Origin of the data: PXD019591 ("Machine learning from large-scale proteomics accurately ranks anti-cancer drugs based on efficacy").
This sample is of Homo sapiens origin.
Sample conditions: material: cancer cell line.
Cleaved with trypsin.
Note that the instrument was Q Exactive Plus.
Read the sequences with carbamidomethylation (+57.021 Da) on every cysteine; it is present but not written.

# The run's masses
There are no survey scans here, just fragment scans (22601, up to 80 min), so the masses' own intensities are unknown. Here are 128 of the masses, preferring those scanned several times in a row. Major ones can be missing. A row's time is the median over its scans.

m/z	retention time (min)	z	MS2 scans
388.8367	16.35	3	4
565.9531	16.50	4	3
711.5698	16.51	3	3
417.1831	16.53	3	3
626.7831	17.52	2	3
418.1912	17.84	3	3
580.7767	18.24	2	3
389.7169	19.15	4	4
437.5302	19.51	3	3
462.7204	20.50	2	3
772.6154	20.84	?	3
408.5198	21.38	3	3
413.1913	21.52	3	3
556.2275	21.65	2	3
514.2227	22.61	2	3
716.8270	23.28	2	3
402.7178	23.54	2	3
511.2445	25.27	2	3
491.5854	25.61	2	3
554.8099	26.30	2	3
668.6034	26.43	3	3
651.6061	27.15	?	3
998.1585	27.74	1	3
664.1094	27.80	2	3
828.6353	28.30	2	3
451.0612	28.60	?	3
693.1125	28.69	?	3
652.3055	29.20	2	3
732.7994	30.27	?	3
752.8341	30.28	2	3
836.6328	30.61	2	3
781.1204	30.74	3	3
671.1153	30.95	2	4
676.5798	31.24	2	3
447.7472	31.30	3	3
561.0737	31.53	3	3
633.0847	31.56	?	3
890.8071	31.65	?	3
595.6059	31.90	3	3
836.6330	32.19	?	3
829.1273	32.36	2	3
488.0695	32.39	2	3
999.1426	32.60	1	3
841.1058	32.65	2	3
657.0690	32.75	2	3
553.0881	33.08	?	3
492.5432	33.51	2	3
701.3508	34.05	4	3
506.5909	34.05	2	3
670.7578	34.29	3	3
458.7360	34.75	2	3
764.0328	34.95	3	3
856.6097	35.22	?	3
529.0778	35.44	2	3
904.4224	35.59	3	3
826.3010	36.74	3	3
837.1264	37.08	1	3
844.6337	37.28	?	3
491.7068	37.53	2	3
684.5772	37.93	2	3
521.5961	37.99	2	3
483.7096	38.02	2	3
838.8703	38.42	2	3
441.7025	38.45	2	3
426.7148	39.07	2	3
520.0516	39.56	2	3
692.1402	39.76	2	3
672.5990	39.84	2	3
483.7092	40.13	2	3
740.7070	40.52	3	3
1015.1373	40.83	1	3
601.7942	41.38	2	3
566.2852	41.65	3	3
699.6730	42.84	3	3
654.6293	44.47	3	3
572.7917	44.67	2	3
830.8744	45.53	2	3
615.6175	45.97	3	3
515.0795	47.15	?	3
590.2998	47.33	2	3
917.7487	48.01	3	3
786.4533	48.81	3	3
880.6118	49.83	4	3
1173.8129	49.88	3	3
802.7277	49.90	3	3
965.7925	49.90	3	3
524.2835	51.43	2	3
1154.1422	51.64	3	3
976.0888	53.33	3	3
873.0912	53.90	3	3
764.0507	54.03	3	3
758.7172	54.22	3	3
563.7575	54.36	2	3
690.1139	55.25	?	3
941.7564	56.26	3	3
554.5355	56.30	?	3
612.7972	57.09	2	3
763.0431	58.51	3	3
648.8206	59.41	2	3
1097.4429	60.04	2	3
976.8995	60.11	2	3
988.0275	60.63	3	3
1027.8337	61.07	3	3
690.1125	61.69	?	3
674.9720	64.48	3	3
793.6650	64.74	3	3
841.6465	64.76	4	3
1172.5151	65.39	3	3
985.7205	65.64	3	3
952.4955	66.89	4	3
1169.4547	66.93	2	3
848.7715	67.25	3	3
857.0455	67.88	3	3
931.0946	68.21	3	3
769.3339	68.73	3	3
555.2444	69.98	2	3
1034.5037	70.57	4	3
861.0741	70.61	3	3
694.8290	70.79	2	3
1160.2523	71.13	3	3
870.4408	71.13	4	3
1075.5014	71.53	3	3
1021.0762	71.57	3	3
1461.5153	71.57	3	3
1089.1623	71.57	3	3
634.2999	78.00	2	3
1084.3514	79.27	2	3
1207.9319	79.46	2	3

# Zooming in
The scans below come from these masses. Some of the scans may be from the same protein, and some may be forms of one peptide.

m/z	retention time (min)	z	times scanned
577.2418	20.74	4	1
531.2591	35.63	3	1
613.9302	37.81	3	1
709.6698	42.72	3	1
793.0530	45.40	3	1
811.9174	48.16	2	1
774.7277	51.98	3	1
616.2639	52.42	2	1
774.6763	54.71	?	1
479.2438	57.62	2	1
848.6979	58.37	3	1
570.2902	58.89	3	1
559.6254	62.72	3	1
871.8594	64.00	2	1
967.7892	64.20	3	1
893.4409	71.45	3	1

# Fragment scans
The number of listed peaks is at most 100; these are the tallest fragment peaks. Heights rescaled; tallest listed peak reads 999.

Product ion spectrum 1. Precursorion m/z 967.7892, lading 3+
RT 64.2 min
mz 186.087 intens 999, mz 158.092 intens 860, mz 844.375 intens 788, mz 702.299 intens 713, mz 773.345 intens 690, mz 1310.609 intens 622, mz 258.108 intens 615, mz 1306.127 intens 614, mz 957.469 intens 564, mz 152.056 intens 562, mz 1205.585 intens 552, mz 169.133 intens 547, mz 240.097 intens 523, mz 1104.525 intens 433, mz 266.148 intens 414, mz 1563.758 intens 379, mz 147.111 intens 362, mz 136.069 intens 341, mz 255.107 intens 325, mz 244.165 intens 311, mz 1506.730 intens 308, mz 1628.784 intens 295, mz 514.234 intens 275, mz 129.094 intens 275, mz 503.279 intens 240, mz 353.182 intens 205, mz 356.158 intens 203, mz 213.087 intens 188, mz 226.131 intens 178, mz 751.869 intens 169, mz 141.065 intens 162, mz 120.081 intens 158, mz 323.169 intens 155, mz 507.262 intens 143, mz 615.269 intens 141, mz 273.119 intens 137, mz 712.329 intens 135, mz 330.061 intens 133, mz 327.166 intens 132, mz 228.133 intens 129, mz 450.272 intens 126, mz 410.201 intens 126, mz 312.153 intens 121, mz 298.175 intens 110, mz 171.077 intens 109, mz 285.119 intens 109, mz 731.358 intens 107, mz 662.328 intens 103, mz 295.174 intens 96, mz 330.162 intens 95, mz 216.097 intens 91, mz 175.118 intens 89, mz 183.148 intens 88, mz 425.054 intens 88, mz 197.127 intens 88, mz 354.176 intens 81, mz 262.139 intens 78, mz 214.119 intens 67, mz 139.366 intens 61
Top hit: NASTSTSVINVTGS(ph)PVTTFLAASTHDDK [75%]; else NASTSTS(ph)VINVTGSPVTTFLAASTHDDK [10%]; else something else [15%]
What each peak is, taking the likeliest candidate:
y1+ +K: 147.11
y2+ +D: 262.14
y4+ +HD: 514.23
y5+ +T: 615.27
y6+ +S: 702.30
y7+ +A: 773.35
y8+ +A: 844.38
y9+ +L: 957.47
y10+ +F: 1104.53
y11+ +T: 1205.59
y14++ +PVT: 751.87
b2+ +NA: 186.09
b3+ +S: 273.12
y16-H3PO4+: 1628.78
y25-H2O++: 1306.13
b3-H2O+: 255.11
b4-H2O+: 356.16
a2+: 158.09
internal-PV-CO: 169.13
internal-PV: 197.13
internal-NV: 214.12
internal-IN: 228.13
internal-PVT: 298.18
Imm-F: 120.08

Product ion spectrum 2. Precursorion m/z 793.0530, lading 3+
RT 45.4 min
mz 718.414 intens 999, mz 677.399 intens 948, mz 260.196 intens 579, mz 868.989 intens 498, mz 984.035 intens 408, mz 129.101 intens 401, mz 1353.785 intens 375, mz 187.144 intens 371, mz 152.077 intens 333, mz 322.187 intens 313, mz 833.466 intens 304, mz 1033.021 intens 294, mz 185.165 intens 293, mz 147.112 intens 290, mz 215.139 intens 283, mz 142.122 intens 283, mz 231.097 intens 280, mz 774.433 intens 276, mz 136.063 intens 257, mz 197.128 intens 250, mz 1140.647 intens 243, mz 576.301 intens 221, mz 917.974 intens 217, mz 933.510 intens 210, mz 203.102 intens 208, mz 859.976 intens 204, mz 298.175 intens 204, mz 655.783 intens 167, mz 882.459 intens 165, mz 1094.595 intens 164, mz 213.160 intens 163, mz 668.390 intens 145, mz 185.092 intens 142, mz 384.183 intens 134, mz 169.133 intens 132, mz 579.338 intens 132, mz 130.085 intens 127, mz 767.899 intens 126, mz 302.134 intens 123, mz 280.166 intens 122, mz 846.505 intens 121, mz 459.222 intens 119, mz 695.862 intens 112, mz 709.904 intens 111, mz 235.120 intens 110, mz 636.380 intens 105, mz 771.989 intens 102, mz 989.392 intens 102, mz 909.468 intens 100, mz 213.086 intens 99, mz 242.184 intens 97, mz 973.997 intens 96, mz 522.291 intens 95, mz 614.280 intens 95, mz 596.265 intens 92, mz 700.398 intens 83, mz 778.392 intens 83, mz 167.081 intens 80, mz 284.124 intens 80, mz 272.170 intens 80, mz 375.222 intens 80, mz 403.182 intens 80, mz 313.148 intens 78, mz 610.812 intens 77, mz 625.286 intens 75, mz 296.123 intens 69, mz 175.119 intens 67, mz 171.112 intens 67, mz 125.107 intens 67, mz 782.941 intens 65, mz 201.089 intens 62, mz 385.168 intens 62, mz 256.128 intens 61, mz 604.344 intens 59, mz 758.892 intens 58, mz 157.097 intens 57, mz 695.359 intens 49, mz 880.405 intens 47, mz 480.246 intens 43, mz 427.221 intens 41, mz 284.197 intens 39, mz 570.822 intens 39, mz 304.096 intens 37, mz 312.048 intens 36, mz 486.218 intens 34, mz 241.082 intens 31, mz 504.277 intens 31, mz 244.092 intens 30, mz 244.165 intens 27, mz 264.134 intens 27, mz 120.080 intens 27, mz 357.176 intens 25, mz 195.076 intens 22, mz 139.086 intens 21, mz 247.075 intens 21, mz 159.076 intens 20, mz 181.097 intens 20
Top hit: LTTEATQT(ph)PVS(ph)NKKPVFDLK [98%]
What each peak is:
y1+ +K: 147.11
y2+ +L: 260.20
y3+ +D: 375.22
y4+ +F: 522.29
y6+ +PV: 718.41
y7+ +K: 846.51
b2+ +LT: 215.14
y1-H2O+: 129.10
y1-NH3+: 130.09
y2-H2O+: 242.18
y4-H2O+: 504.28
y6-H2O+: 700.40
y10-H3PO4++: 579.34
y12-H3PO4+: 1353.79
y12-H3PO4++: 677.40
y13-H3PO4++: 767.90
y15-H3PO4++: 882.46
y16-H3PO4++: 917.97
y18-H3PO4++: 1033.02
b2-H2O+: 197.13
b3-H2O+: 298.18
b4-H2O+: 427.22
a2+: 187.14
internal-TEA-H2O: 284.12
internal-TEA: 302.13
internal-TTEA: 403.18
internal-PVFD: 459.22
Imm-F: 120.08

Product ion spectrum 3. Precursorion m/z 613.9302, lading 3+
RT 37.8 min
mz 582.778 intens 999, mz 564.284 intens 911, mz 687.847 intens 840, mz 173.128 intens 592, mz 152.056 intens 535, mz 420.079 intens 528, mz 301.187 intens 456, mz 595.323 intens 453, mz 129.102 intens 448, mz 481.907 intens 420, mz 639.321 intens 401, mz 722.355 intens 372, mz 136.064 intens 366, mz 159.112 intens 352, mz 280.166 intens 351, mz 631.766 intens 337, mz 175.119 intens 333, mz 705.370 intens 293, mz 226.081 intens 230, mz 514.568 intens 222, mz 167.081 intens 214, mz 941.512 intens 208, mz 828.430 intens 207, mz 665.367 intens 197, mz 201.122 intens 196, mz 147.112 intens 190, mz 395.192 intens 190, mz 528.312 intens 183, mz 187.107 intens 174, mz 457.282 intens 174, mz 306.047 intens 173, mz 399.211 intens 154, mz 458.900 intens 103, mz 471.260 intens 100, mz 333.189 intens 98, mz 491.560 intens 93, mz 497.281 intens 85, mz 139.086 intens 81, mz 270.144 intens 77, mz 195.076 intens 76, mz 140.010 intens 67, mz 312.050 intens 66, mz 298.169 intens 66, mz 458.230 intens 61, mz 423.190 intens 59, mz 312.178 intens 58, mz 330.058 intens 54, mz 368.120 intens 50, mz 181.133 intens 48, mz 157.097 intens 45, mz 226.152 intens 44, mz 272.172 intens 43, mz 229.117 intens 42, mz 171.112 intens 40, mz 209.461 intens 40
Top hit: SLS(ph)PLGGRDDS(ph)PVSHR [90%]; else S(ph)LSPLGGRDDS(ph)PVSHR [5%]
What each peak is, taking the likeliest candidate:
y1+ +R: 175.12
y2+ +H: 312.18
y3+ +S: 399.21
y5+ +PV: 595.32
y5++: 298.17
y11++: 631.77
y13+++ +PL: 491.56
b2+ +SL: 201.12
b3+ +S(ph): 368.12
y11-H3PO4++: 582.78
y12-H3PO4++: 639.32
y13-H3PO4++: 687.85
b3-H3PO4+: 270.14
a2+: 173.13

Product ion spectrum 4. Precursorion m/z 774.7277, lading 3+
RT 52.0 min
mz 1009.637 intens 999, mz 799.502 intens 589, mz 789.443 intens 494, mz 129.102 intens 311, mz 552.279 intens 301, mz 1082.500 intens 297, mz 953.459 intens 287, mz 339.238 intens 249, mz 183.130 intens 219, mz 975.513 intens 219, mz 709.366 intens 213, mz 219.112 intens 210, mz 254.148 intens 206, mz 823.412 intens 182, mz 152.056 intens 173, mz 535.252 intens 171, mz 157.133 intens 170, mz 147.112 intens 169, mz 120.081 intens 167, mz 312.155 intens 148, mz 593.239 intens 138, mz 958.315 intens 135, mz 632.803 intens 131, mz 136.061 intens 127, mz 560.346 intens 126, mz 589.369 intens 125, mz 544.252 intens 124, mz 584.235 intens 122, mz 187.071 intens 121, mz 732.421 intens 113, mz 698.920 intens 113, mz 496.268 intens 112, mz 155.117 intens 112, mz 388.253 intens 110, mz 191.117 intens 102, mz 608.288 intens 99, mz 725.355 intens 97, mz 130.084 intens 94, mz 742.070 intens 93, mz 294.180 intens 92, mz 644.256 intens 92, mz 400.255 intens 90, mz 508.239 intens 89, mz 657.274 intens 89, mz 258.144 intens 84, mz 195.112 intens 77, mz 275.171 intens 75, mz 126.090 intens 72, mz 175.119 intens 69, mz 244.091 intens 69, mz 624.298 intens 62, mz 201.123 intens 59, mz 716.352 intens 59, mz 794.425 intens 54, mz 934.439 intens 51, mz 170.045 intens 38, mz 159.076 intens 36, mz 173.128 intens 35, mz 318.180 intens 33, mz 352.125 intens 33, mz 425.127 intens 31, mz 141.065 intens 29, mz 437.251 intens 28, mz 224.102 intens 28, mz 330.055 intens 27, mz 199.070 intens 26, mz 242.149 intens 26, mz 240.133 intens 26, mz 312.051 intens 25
Top hit: S(ph)RSESDSEKVQPLPISTIIR [55%]; else SRSES(ph)DSEKVQPLPISTIIR [20%]; else SRS(ph)ESDSEKVQPLPISTIIR [10%]; else something else [15%]
What each peak is, taking the likeliest candidate:
y1+ +R: 175.12
y5+: 589.37
y7+ +PI: 799.50
y7++: 400.26
y9+ +PL: 1009.64
b8+: 958.32
b10++ +KV: 593.24
b11++ +Q: 657.27
y10-H2O++: 560.35
b6-H3PO4+: 644.26
b10-H3PO4++: 544.25
b10-H2O++: 584.24
b11-H3PO4++: 608.29
parent-H3PO4+++: 742.07

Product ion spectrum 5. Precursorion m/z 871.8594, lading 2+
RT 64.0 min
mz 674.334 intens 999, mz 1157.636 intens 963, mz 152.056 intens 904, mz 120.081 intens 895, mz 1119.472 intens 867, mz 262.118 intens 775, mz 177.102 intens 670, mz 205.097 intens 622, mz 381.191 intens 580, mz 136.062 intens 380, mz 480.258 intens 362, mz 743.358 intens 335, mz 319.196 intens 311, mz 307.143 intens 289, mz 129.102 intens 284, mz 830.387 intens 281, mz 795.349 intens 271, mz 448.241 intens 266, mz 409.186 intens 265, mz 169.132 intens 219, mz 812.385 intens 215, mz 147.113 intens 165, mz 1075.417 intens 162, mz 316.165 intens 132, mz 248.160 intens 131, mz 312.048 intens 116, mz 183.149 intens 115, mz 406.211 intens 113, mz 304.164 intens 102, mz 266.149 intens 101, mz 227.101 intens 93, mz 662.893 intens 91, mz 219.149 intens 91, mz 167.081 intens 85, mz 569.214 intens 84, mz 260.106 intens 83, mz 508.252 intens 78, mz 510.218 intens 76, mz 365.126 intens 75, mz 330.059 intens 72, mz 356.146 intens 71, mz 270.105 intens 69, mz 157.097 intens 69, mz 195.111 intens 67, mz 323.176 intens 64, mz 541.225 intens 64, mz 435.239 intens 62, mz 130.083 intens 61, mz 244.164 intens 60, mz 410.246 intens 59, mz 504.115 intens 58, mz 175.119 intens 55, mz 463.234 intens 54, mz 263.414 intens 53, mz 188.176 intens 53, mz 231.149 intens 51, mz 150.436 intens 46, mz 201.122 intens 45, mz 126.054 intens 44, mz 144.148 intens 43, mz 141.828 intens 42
Top hit: GFGFVCFSS(ph)PEEATK [95%]; else GFGFVCFS(ph)SPEEATK [5%]
What each peak is, taking the likeliest candidate:
y1+ +K: 147.11
y2+ +T: 248.16
y3+ +A: 319.20
y4+ +E: 448.24
y6+ +PE: 674.33
y9+ +FSS(ph): 1075.42
b2+ +GF: 205.10
b3+ +G: 262.12
b4+ +F: 409.19
b5+ +V: 508.25
y1-H2O+: 129.10
y7-H3PO4+: 743.36
y8-H3PO4+: 830.39
a2+: 177.10
a4+: 381.19
a5+: 480.26
internal-PE: 227.10
internal-VC: 260.11
internal-GFV: 304.16
internal-PEE: 356.15
Imm-F: 120.08

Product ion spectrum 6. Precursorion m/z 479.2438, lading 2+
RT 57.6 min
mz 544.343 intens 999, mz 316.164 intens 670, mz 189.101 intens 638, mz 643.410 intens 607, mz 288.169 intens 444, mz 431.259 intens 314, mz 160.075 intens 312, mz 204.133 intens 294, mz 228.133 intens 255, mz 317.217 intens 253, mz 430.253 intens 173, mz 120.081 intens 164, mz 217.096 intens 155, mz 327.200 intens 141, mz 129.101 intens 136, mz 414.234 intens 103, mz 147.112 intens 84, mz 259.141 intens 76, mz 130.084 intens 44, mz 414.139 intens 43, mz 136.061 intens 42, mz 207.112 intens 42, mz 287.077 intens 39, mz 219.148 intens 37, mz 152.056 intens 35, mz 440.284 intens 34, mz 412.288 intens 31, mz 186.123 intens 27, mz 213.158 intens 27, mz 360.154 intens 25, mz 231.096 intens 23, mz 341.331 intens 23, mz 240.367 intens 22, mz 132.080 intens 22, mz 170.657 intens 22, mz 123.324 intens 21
Top hit: S(ph)FVLNLGK [99%]
What each peak is:
y1+ +K: 147.11
y2+ +G: 204.13
y3+ +L: 317.22
y4+ +N: 431.26
y5+ +L: 544.34
y6+ +V: 643.41
b3+ +S(ph)FV: 414.14
y1-H2O+: 129.10
y1-NH3+: 130.08
y2-H2O+: 186.12
y4-NH3+: 414.23
b2-H3PO4+: 217.10
b3-H3PO4+: 316.16
a2+: 287.08
parent-H3PO4++: 430.25
internal-VL: 213.16
internal-LN: 228.13
internal-VLN: 327.20
internal-VLNL: 440.28
Imm-F: 120.08

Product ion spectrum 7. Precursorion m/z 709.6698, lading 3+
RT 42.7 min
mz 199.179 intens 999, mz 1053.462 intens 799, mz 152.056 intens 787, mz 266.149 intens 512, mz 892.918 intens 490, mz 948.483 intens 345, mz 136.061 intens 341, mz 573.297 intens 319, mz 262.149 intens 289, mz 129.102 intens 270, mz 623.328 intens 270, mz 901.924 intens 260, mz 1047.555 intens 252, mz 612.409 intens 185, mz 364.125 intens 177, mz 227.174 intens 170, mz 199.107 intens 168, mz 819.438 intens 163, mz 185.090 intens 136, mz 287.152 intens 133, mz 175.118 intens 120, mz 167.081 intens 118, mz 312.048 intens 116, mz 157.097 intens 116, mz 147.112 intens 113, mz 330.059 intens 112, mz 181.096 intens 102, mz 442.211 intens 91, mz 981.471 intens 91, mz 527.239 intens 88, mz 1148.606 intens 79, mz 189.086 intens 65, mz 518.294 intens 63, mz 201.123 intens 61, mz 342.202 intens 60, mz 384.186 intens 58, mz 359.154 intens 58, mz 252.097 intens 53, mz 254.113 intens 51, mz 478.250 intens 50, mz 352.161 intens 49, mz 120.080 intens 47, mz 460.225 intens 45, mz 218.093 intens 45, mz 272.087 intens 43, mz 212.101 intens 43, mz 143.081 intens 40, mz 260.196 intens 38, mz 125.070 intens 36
Top hit: LIDSSGSASVLTHS(ph)SSGNSLK [25%]; else LIDSSGSASVLTHSS(ph)SGNSLK [20%]; else LIDSSGSASVLT(ph)HSSSGNSLK [15%]; else LIDSSGSASVLTHSSS(ph)GNSLK [10%]; else something else [30%]
What each peak is, taking the likeliest candidate:
y1+ +K: 147.11
y2+ +L: 260.20
y5+ +GNS: 518.29
b2+ +LI: 227.17
b3+ +D: 342.20
y1-H2O+: 129.10
y19-H3PO4++: 901.92
a2+: 199.18

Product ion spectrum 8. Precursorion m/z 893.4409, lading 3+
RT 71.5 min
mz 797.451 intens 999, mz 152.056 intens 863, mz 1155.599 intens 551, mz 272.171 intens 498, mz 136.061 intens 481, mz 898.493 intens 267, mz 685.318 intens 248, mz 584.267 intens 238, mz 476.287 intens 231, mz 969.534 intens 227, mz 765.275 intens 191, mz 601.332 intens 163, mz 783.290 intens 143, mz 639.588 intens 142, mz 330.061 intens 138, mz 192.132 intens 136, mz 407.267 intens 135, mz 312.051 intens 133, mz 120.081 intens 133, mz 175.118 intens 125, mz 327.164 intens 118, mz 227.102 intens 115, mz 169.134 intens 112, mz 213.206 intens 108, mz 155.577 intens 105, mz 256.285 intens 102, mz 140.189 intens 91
Top hit: T(ph)NSAEVTPPVLSVM(ox)GEATPVSIEPR selected as M+1 [40%]; else TNS(ph)AEVTPPVLSVM(ox)GEATPVSIEPR selected as M+1 [40%]; else TNSAEVT(ph)PPVLSVM(ox)GEATPVSIEPR selected as M+1 [5%]
What each peak is, taking the likeliest candidate:
y1+ +R: 175.12
y2+ +P: 272.17
y5+ +SIE: 601.33
y7+ +PV: 797.45
y8+ +T: 898.49
y9+ +A: 969.53
y11+ +GE: 1155.60
b7+: 783.29
b6-H3PO4+: 584.27
b7-H3PO4+: 685.32
b7-H2O+: 765.28
internal-EP: 227.10
internal-PPVL: 407.27

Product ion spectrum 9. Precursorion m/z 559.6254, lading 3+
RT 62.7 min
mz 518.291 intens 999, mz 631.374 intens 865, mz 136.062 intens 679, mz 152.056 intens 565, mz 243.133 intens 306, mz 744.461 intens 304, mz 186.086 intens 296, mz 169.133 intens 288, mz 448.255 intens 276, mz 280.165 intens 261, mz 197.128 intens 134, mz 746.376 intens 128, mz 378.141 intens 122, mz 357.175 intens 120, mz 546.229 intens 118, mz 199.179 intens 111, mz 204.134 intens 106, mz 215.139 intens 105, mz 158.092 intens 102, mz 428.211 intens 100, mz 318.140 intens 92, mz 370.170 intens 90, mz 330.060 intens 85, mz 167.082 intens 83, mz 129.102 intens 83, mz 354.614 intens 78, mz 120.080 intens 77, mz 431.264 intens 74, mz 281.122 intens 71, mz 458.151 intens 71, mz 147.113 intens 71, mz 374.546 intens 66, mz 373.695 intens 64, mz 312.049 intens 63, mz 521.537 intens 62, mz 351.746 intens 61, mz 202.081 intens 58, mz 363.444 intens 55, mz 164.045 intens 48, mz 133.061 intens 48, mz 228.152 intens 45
Top hit: S(ph)PISVPGGSALISNLGK [98%]
What each peak is:
y1+ +K: 147.11
y2+ +G: 204.13
y4+ +NL: 431.26
y5+ +S: 518.29
y6+ +I: 631.37
y7+ +L: 744.46
b3+ +S(ph)PI: 378.14
y1-H2O+: 129.10
b2-H3PO4+: 167.08
b3-H3PO4+: 280.17
b5-H2O+: 546.23
internal-VP-CO: 169.13
internal-VP: 197.13
internal-SN: 202.08
internal-PGGSA: 370.17

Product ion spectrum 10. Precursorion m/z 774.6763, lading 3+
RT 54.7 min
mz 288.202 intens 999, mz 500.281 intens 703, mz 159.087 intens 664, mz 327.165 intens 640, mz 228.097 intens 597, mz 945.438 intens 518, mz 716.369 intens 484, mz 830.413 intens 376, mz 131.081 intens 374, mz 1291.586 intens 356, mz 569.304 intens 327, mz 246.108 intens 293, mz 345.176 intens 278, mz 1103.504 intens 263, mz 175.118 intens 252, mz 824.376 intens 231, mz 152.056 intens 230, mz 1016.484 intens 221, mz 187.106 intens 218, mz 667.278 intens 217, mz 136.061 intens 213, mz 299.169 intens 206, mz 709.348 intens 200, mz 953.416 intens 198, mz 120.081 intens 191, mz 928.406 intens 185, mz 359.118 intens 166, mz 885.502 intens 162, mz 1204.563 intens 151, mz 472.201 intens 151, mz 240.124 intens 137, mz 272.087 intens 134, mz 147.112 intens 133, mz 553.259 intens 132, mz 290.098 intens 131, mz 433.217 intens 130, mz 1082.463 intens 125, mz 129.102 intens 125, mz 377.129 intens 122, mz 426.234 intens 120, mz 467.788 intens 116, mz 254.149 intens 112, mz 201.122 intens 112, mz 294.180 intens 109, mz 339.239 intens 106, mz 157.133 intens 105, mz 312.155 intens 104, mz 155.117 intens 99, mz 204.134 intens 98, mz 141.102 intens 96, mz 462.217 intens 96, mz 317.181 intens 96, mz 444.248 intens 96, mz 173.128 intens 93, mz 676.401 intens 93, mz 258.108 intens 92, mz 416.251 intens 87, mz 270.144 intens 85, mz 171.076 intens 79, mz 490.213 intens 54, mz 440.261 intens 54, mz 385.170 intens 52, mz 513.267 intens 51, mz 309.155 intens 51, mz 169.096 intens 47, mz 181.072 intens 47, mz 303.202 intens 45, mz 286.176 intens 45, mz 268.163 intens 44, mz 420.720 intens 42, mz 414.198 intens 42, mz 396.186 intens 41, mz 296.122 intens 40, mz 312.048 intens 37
Top hit: SASVVSSDSISTSADNFS(ph)PDLR [99%]
What each peak is:
y1+ +R: 175.12
y2+ +L: 288.20
y4+ +PD: 500.28
y5+ +S(ph): 667.28
y20++: 1082.46
b3+ +SAS: 246.11
b4+ +V: 345.18
b5+ +V: 444.25
y5-H3PO4+: 569.30
y6-H3PO4+: 716.37
y7-H3PO4+: 830.41
y8-H3PO4+: 945.44
y9-H3PO4+: 1016.48
y11-H3PO4+: 1204.56
y12-H3PO4+: 1291.59
b3-H2O+: 228.10
b4-H2O+: 327.17
b5-H2O+: 426.23
b6-H2O+: 513.27
a2+: 131.08
a4+: 317.18
a5+: 416.25
internal-SV-H2O: 169.10
internal-SI-CO: 173.13
internal-SV: 187.11
internal-SI: 201.12
internal-SVV-H2O: 268.16
internal-SSD-H2O: 272.09
internal-SVV: 286.18
internal-SSD: 290.10
internal-SSDS: 377.13
Imm-F: 120.08

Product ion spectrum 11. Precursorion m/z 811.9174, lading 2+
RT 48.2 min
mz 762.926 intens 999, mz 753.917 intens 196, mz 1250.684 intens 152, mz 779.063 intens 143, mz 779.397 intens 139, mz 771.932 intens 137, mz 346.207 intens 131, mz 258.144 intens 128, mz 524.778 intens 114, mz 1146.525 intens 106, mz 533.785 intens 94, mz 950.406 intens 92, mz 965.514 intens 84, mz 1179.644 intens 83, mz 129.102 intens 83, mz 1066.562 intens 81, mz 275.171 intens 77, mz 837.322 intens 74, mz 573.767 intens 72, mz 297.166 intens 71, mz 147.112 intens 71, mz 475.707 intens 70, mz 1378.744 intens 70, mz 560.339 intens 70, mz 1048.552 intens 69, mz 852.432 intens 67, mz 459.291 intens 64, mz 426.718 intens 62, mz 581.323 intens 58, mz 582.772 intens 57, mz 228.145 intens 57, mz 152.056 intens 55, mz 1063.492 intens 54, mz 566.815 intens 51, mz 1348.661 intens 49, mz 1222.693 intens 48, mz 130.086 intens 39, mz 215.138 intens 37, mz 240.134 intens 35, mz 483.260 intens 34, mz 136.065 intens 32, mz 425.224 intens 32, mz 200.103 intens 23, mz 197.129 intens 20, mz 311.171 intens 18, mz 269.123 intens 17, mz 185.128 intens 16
Top hit: RAS(ph)QEANLLTLAQK [99%]
What each peak is:
y1+ +K: 147.11
y2+ +Q: 275.17
y3+ +A: 346.21
y4+ +L: 459.29
y5+ +T: 560.34
b2+ +RA: 228.15
b7+: 837.32
b8+ +L: 950.41
b8++: 475.71
b9+ +L: 1063.49
b10++ +T: 582.77
b12+ +LA: 1348.66
y1-H2O+: 129.10
y1-NH3+: 130.09
y2-NH3+: 258.14
b3-H3PO4+: 297.17
b4-H3PO4+: 425.22
b8-H3PO4+: 852.43
b8-H3PO4++: 426.72
b9-H3PO4+: 965.51
b9-H3PO4++: 483.26
b10-H3PO4+: 1066.56
b10-H2O+: 1146.53
b10-H3PO4++: 533.79
b10-H2O++: 573.77
b11-H3PO4+: 1179.64
b12-H3PO4+: 1250.68
b13-H3PO4+: 1378.74
parent-H3PO4++: 762.93
internal-LA: 185.13
internal-LT-H2O: 197.13
internal-AQ: 200.10
internal-LT: 215.14

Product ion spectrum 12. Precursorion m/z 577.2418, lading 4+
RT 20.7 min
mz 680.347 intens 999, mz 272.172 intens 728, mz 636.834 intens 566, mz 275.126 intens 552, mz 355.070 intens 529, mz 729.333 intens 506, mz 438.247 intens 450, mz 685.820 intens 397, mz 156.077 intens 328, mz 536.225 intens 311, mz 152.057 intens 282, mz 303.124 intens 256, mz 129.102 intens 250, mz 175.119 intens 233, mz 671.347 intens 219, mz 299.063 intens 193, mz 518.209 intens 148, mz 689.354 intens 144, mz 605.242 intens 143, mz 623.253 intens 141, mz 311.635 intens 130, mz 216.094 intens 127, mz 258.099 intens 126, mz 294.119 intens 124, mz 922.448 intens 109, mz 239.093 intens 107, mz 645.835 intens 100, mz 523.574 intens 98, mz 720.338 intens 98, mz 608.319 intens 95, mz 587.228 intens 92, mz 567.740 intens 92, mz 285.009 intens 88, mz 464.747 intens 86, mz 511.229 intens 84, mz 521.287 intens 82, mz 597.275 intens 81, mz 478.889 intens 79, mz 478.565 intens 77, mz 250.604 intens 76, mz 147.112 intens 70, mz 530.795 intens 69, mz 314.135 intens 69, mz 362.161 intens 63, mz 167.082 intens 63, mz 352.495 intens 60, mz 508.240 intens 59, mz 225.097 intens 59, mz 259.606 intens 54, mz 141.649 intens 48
Top hit: HHSSS(ph)SQSGSSIQRHSPS(ph)PR [35%]; else HHSS(ph)SSQSGSSIQRHSPS(ph)PR [30%]; else HHSSSSQSGSSIQRHS(ph)PS(ph)PR [15%]; else HHSSSS(ph)QSGSSIQRHSPS(ph)PR [10%]
What each peak is, taking the likeliest candidate:
y1+ +R: 175.12
y2+ +P: 272.17
y4+ +PS(ph): 536.23
y5+ +S: 623.25
b2+ +HH: 275.13
b3+ +S: 362.16
b4++ +S: 225.10
y4-H3PO4+: 438.25
y12-H3PO4++: 645.84
y12-H2O++: 685.82
y13-H3PO4++: 689.35
y13-H2O++: 729.33
b4-H2O++: 216.09
b5-H3PO4+: 518.21
b5-H3PO4++: 259.61
b6-H3PO4+: 605.24
b6-H3PO4++: 303.12

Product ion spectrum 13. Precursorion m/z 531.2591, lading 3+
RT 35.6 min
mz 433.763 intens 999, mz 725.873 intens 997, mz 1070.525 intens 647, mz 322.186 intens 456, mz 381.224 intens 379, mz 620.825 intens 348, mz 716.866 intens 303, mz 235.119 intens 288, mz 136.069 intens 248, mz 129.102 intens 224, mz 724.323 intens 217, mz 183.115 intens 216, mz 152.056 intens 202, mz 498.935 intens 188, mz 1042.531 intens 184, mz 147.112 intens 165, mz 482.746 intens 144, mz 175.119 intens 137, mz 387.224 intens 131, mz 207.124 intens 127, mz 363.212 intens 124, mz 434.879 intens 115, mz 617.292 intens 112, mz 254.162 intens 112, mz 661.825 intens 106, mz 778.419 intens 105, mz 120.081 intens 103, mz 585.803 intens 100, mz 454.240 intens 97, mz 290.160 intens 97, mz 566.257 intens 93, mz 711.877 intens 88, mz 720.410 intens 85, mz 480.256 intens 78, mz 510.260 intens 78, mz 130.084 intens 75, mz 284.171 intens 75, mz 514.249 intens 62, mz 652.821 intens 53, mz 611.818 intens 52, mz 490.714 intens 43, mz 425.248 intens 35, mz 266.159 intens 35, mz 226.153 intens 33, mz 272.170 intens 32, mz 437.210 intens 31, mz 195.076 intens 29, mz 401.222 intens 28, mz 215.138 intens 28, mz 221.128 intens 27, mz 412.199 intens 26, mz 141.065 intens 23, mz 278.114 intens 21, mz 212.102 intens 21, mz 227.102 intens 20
Top hit: AS(ph)LSRPLNYEPHK [75%]; else ASLS(ph)RPLNYEPHK [15%]
What each peak is, taking the likeliest candidate:
y1+ +K: 147.11
y2+ +H: 284.17
y3+ +P: 381.22
y10++: 620.83
y1-H2O+: 129.10
y1-NH3+: 130.08
y2-H2O+: 266.16
y3-H2O+: 363.21
y10-H2O++: 611.82
y12-H3PO4++: 711.88
b2-H3PO4+: 141.07

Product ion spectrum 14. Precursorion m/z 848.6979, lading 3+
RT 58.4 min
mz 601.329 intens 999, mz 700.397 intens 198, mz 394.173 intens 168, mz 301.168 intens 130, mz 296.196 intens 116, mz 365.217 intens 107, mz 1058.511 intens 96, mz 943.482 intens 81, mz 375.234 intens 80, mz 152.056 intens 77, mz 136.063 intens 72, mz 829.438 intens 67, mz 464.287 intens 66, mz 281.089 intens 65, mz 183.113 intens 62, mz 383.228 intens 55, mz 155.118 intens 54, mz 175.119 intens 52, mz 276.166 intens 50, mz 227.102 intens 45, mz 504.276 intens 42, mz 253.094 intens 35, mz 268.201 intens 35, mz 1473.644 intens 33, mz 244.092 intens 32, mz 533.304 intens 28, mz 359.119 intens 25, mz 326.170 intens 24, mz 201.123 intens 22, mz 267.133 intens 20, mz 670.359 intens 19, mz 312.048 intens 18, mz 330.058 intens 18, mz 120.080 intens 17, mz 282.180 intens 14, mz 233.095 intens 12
Top hit: S(ph)LLSVSSGMEGDNEDNEVPEVTR [95%]
What each peak is:
y1+ +R: 175.12
y2+ +T: 276.17
y3+ +V: 375.23
y4+ +E: 504.28
y5+ +P: 601.33
y5++: 301.17
y6+ +V: 700.40
y7+ +E: 829.44
y8+ +N: 943.48
y9+ +D: 1058.51
y13+: 1473.64
b2+ +S(ph)L: 281.09
b3+ +L: 394.17
b2-H3PO4+: 183.11
b3-H3PO4+: 296.20
b4-H3PO4+: 383.23
a2+: 253.09
internal-LS: 201.12
internal-PE: 227.10
internal-NE: 244.09
internal-EVP: 326.17
internal-DNE: 359.12

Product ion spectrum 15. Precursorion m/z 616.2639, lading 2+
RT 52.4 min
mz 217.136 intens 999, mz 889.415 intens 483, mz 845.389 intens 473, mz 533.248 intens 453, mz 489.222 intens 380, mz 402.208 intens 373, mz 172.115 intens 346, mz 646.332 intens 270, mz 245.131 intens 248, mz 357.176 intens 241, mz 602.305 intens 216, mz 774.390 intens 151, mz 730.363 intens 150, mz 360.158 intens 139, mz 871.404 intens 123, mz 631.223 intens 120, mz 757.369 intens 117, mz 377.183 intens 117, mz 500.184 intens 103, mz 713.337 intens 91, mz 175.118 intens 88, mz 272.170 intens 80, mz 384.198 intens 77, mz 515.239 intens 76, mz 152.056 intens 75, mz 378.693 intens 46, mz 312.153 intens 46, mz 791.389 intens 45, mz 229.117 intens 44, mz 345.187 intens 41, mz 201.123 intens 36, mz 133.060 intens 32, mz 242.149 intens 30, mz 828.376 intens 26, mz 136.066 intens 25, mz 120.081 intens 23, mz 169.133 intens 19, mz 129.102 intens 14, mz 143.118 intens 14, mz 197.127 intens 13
Top hit: MLDQLMGTS(ph)R [70%]; else MLDQLMGT(ph)SR [30%]
What each peak is, taking the likeliest candidate:
y1+ +R: 175.12
y4+ +GTS(ph): 500.18
y5+ +M: 631.22
b2+ +ML: 245.13
b3+ +D: 360.16
y3-H3PO4+: 345.19
y4-H3PO4+: 402.21
y5-H3PO4+: 533.25
y6-H3PO4+: 646.33
y7-H3PO4+: 774.39
y8-H3PO4+: 889.42
a2+: 217.14
internal-LD-CO: 201.12
internal-LD: 229.12
internal-QL: 242.15
internal-LDQ: 357.18

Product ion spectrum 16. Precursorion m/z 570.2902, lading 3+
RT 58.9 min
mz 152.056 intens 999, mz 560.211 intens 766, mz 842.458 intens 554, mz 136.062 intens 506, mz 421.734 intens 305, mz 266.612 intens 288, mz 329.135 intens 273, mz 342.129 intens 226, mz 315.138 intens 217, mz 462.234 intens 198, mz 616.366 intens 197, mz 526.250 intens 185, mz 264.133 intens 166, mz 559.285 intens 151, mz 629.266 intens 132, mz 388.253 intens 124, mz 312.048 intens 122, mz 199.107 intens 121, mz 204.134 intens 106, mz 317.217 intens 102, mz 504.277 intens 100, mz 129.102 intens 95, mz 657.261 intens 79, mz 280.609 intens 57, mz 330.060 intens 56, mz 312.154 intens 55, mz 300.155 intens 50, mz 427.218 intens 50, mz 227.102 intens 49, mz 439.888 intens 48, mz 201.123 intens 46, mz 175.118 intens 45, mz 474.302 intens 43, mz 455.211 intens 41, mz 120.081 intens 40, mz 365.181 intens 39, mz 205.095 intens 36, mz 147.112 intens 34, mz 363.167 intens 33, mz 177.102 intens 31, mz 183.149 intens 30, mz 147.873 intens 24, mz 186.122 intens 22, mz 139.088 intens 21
Top hit: TPS(ph)PPPPIPEDIALGK [95%]
What each peak is:
y1+ +K: 147.11
y2+ +G: 204.13
y3+ +L: 317.22
y4+ +A: 388.25
y6+ +DI: 616.37
y8+ +PE: 842.46
y8++: 421.73
b2+ +TP: 199.11
b5+ +S(ph)PP: 560.21
b6+ +P: 657.26
y1-H2O+: 129.10
y2-H2O+: 186.12
b4-H3PO4+: 365.18
b5-H3PO4+: 462.23
b6-H3PO4+: 559.29
a6+: 629.27
internal-PE: 227.10
internal-DIA: 300.16
internal-PED: 342.13
internal-IPED: 455.21
internal-PEDIA: 526.25

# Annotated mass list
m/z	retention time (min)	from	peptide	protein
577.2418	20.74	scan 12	HHSSS(ph)SQSGSSIQRHSPS(ph)PR (site uncertain)	ZC3H13
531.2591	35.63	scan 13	AS(ph)LSRPLNYEPHK (site uncertain)	NUSAP1
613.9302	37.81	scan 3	SLS(ph)PLGGRDDS(ph)PVSHR (site uncertain)	CDK13
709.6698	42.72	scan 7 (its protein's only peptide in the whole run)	LIDSSGSASVLTHS(ph)SSGNSLK (only a guess)	OSBPL9, if the peptide is right (rests on one peptide)
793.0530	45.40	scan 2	LTTEATQT(ph)PVS(ph)NKKPVFDLK	NUSAP1
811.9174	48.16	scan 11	RAS(ph)QEANLLTLAQK	MIDEAS
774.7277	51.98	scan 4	S(ph)RSESDSEKVQPLPISTIIR (site uncertain)	MSL2
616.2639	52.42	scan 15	MLDQLMGTS(ph)R (site uncertain)	LUC7L2
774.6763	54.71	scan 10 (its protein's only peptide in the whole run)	SASVVSSDSISTSADNFS(ph)PDLR	MTMR2 (rests on one peptide)
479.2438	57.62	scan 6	S(ph)FVLNLGK	LGALS1
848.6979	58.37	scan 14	S(ph)LLSVSSGMEGDNEDNEVPEVTR	PIK3AP1
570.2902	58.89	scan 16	TPS(ph)PPPPIPEDIALGK	ZC3H13
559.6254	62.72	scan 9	S(ph)PISVPGGSALISNLGK	HCFC1
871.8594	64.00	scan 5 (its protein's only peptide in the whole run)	GFGFVCFSS(ph)PEEATK (site uncertain)	PABPC1 (or a close relative) (rests on one peptide)
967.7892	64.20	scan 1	NASTSTSVINVTGS(ph)PVTTFLAASTHDDK (site uncertain)	MSL2
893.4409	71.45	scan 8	T(ph)NSAEVTPPVLSVM(ox)GEATPVSIEPR selected as M+1 (site uncertain)	MIDEAS

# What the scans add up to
- Scans 1 and 4: 2 peptides of E3 ubiquitin-protein ligase MSL2 (MSL2, Q9HCI7). These scans cover residues 343-362 and 538-565 of its 577 residues.
- Scans 2 and 13: 2 peptides of Nucleolar and spindle-associated protein 1 (NUSAP1, Q9BXS6). These scans cover residues 342-374 of its 441 residues.
- Scans 8 and 11: 2 peptides of Mitotic deacetylase-associated SANT domain protein (MIDEAS, Q6PJG2). These scans cover residues 459-472 and 698-722 of its 1045 residues.
- Scans 12 and 16: 2 peptides of Zinc finger CCCH domain-containing protein 13 (ZC3H13, Q5T200). These scans cover residues 263-278 and 331-350 of its 1668 residues.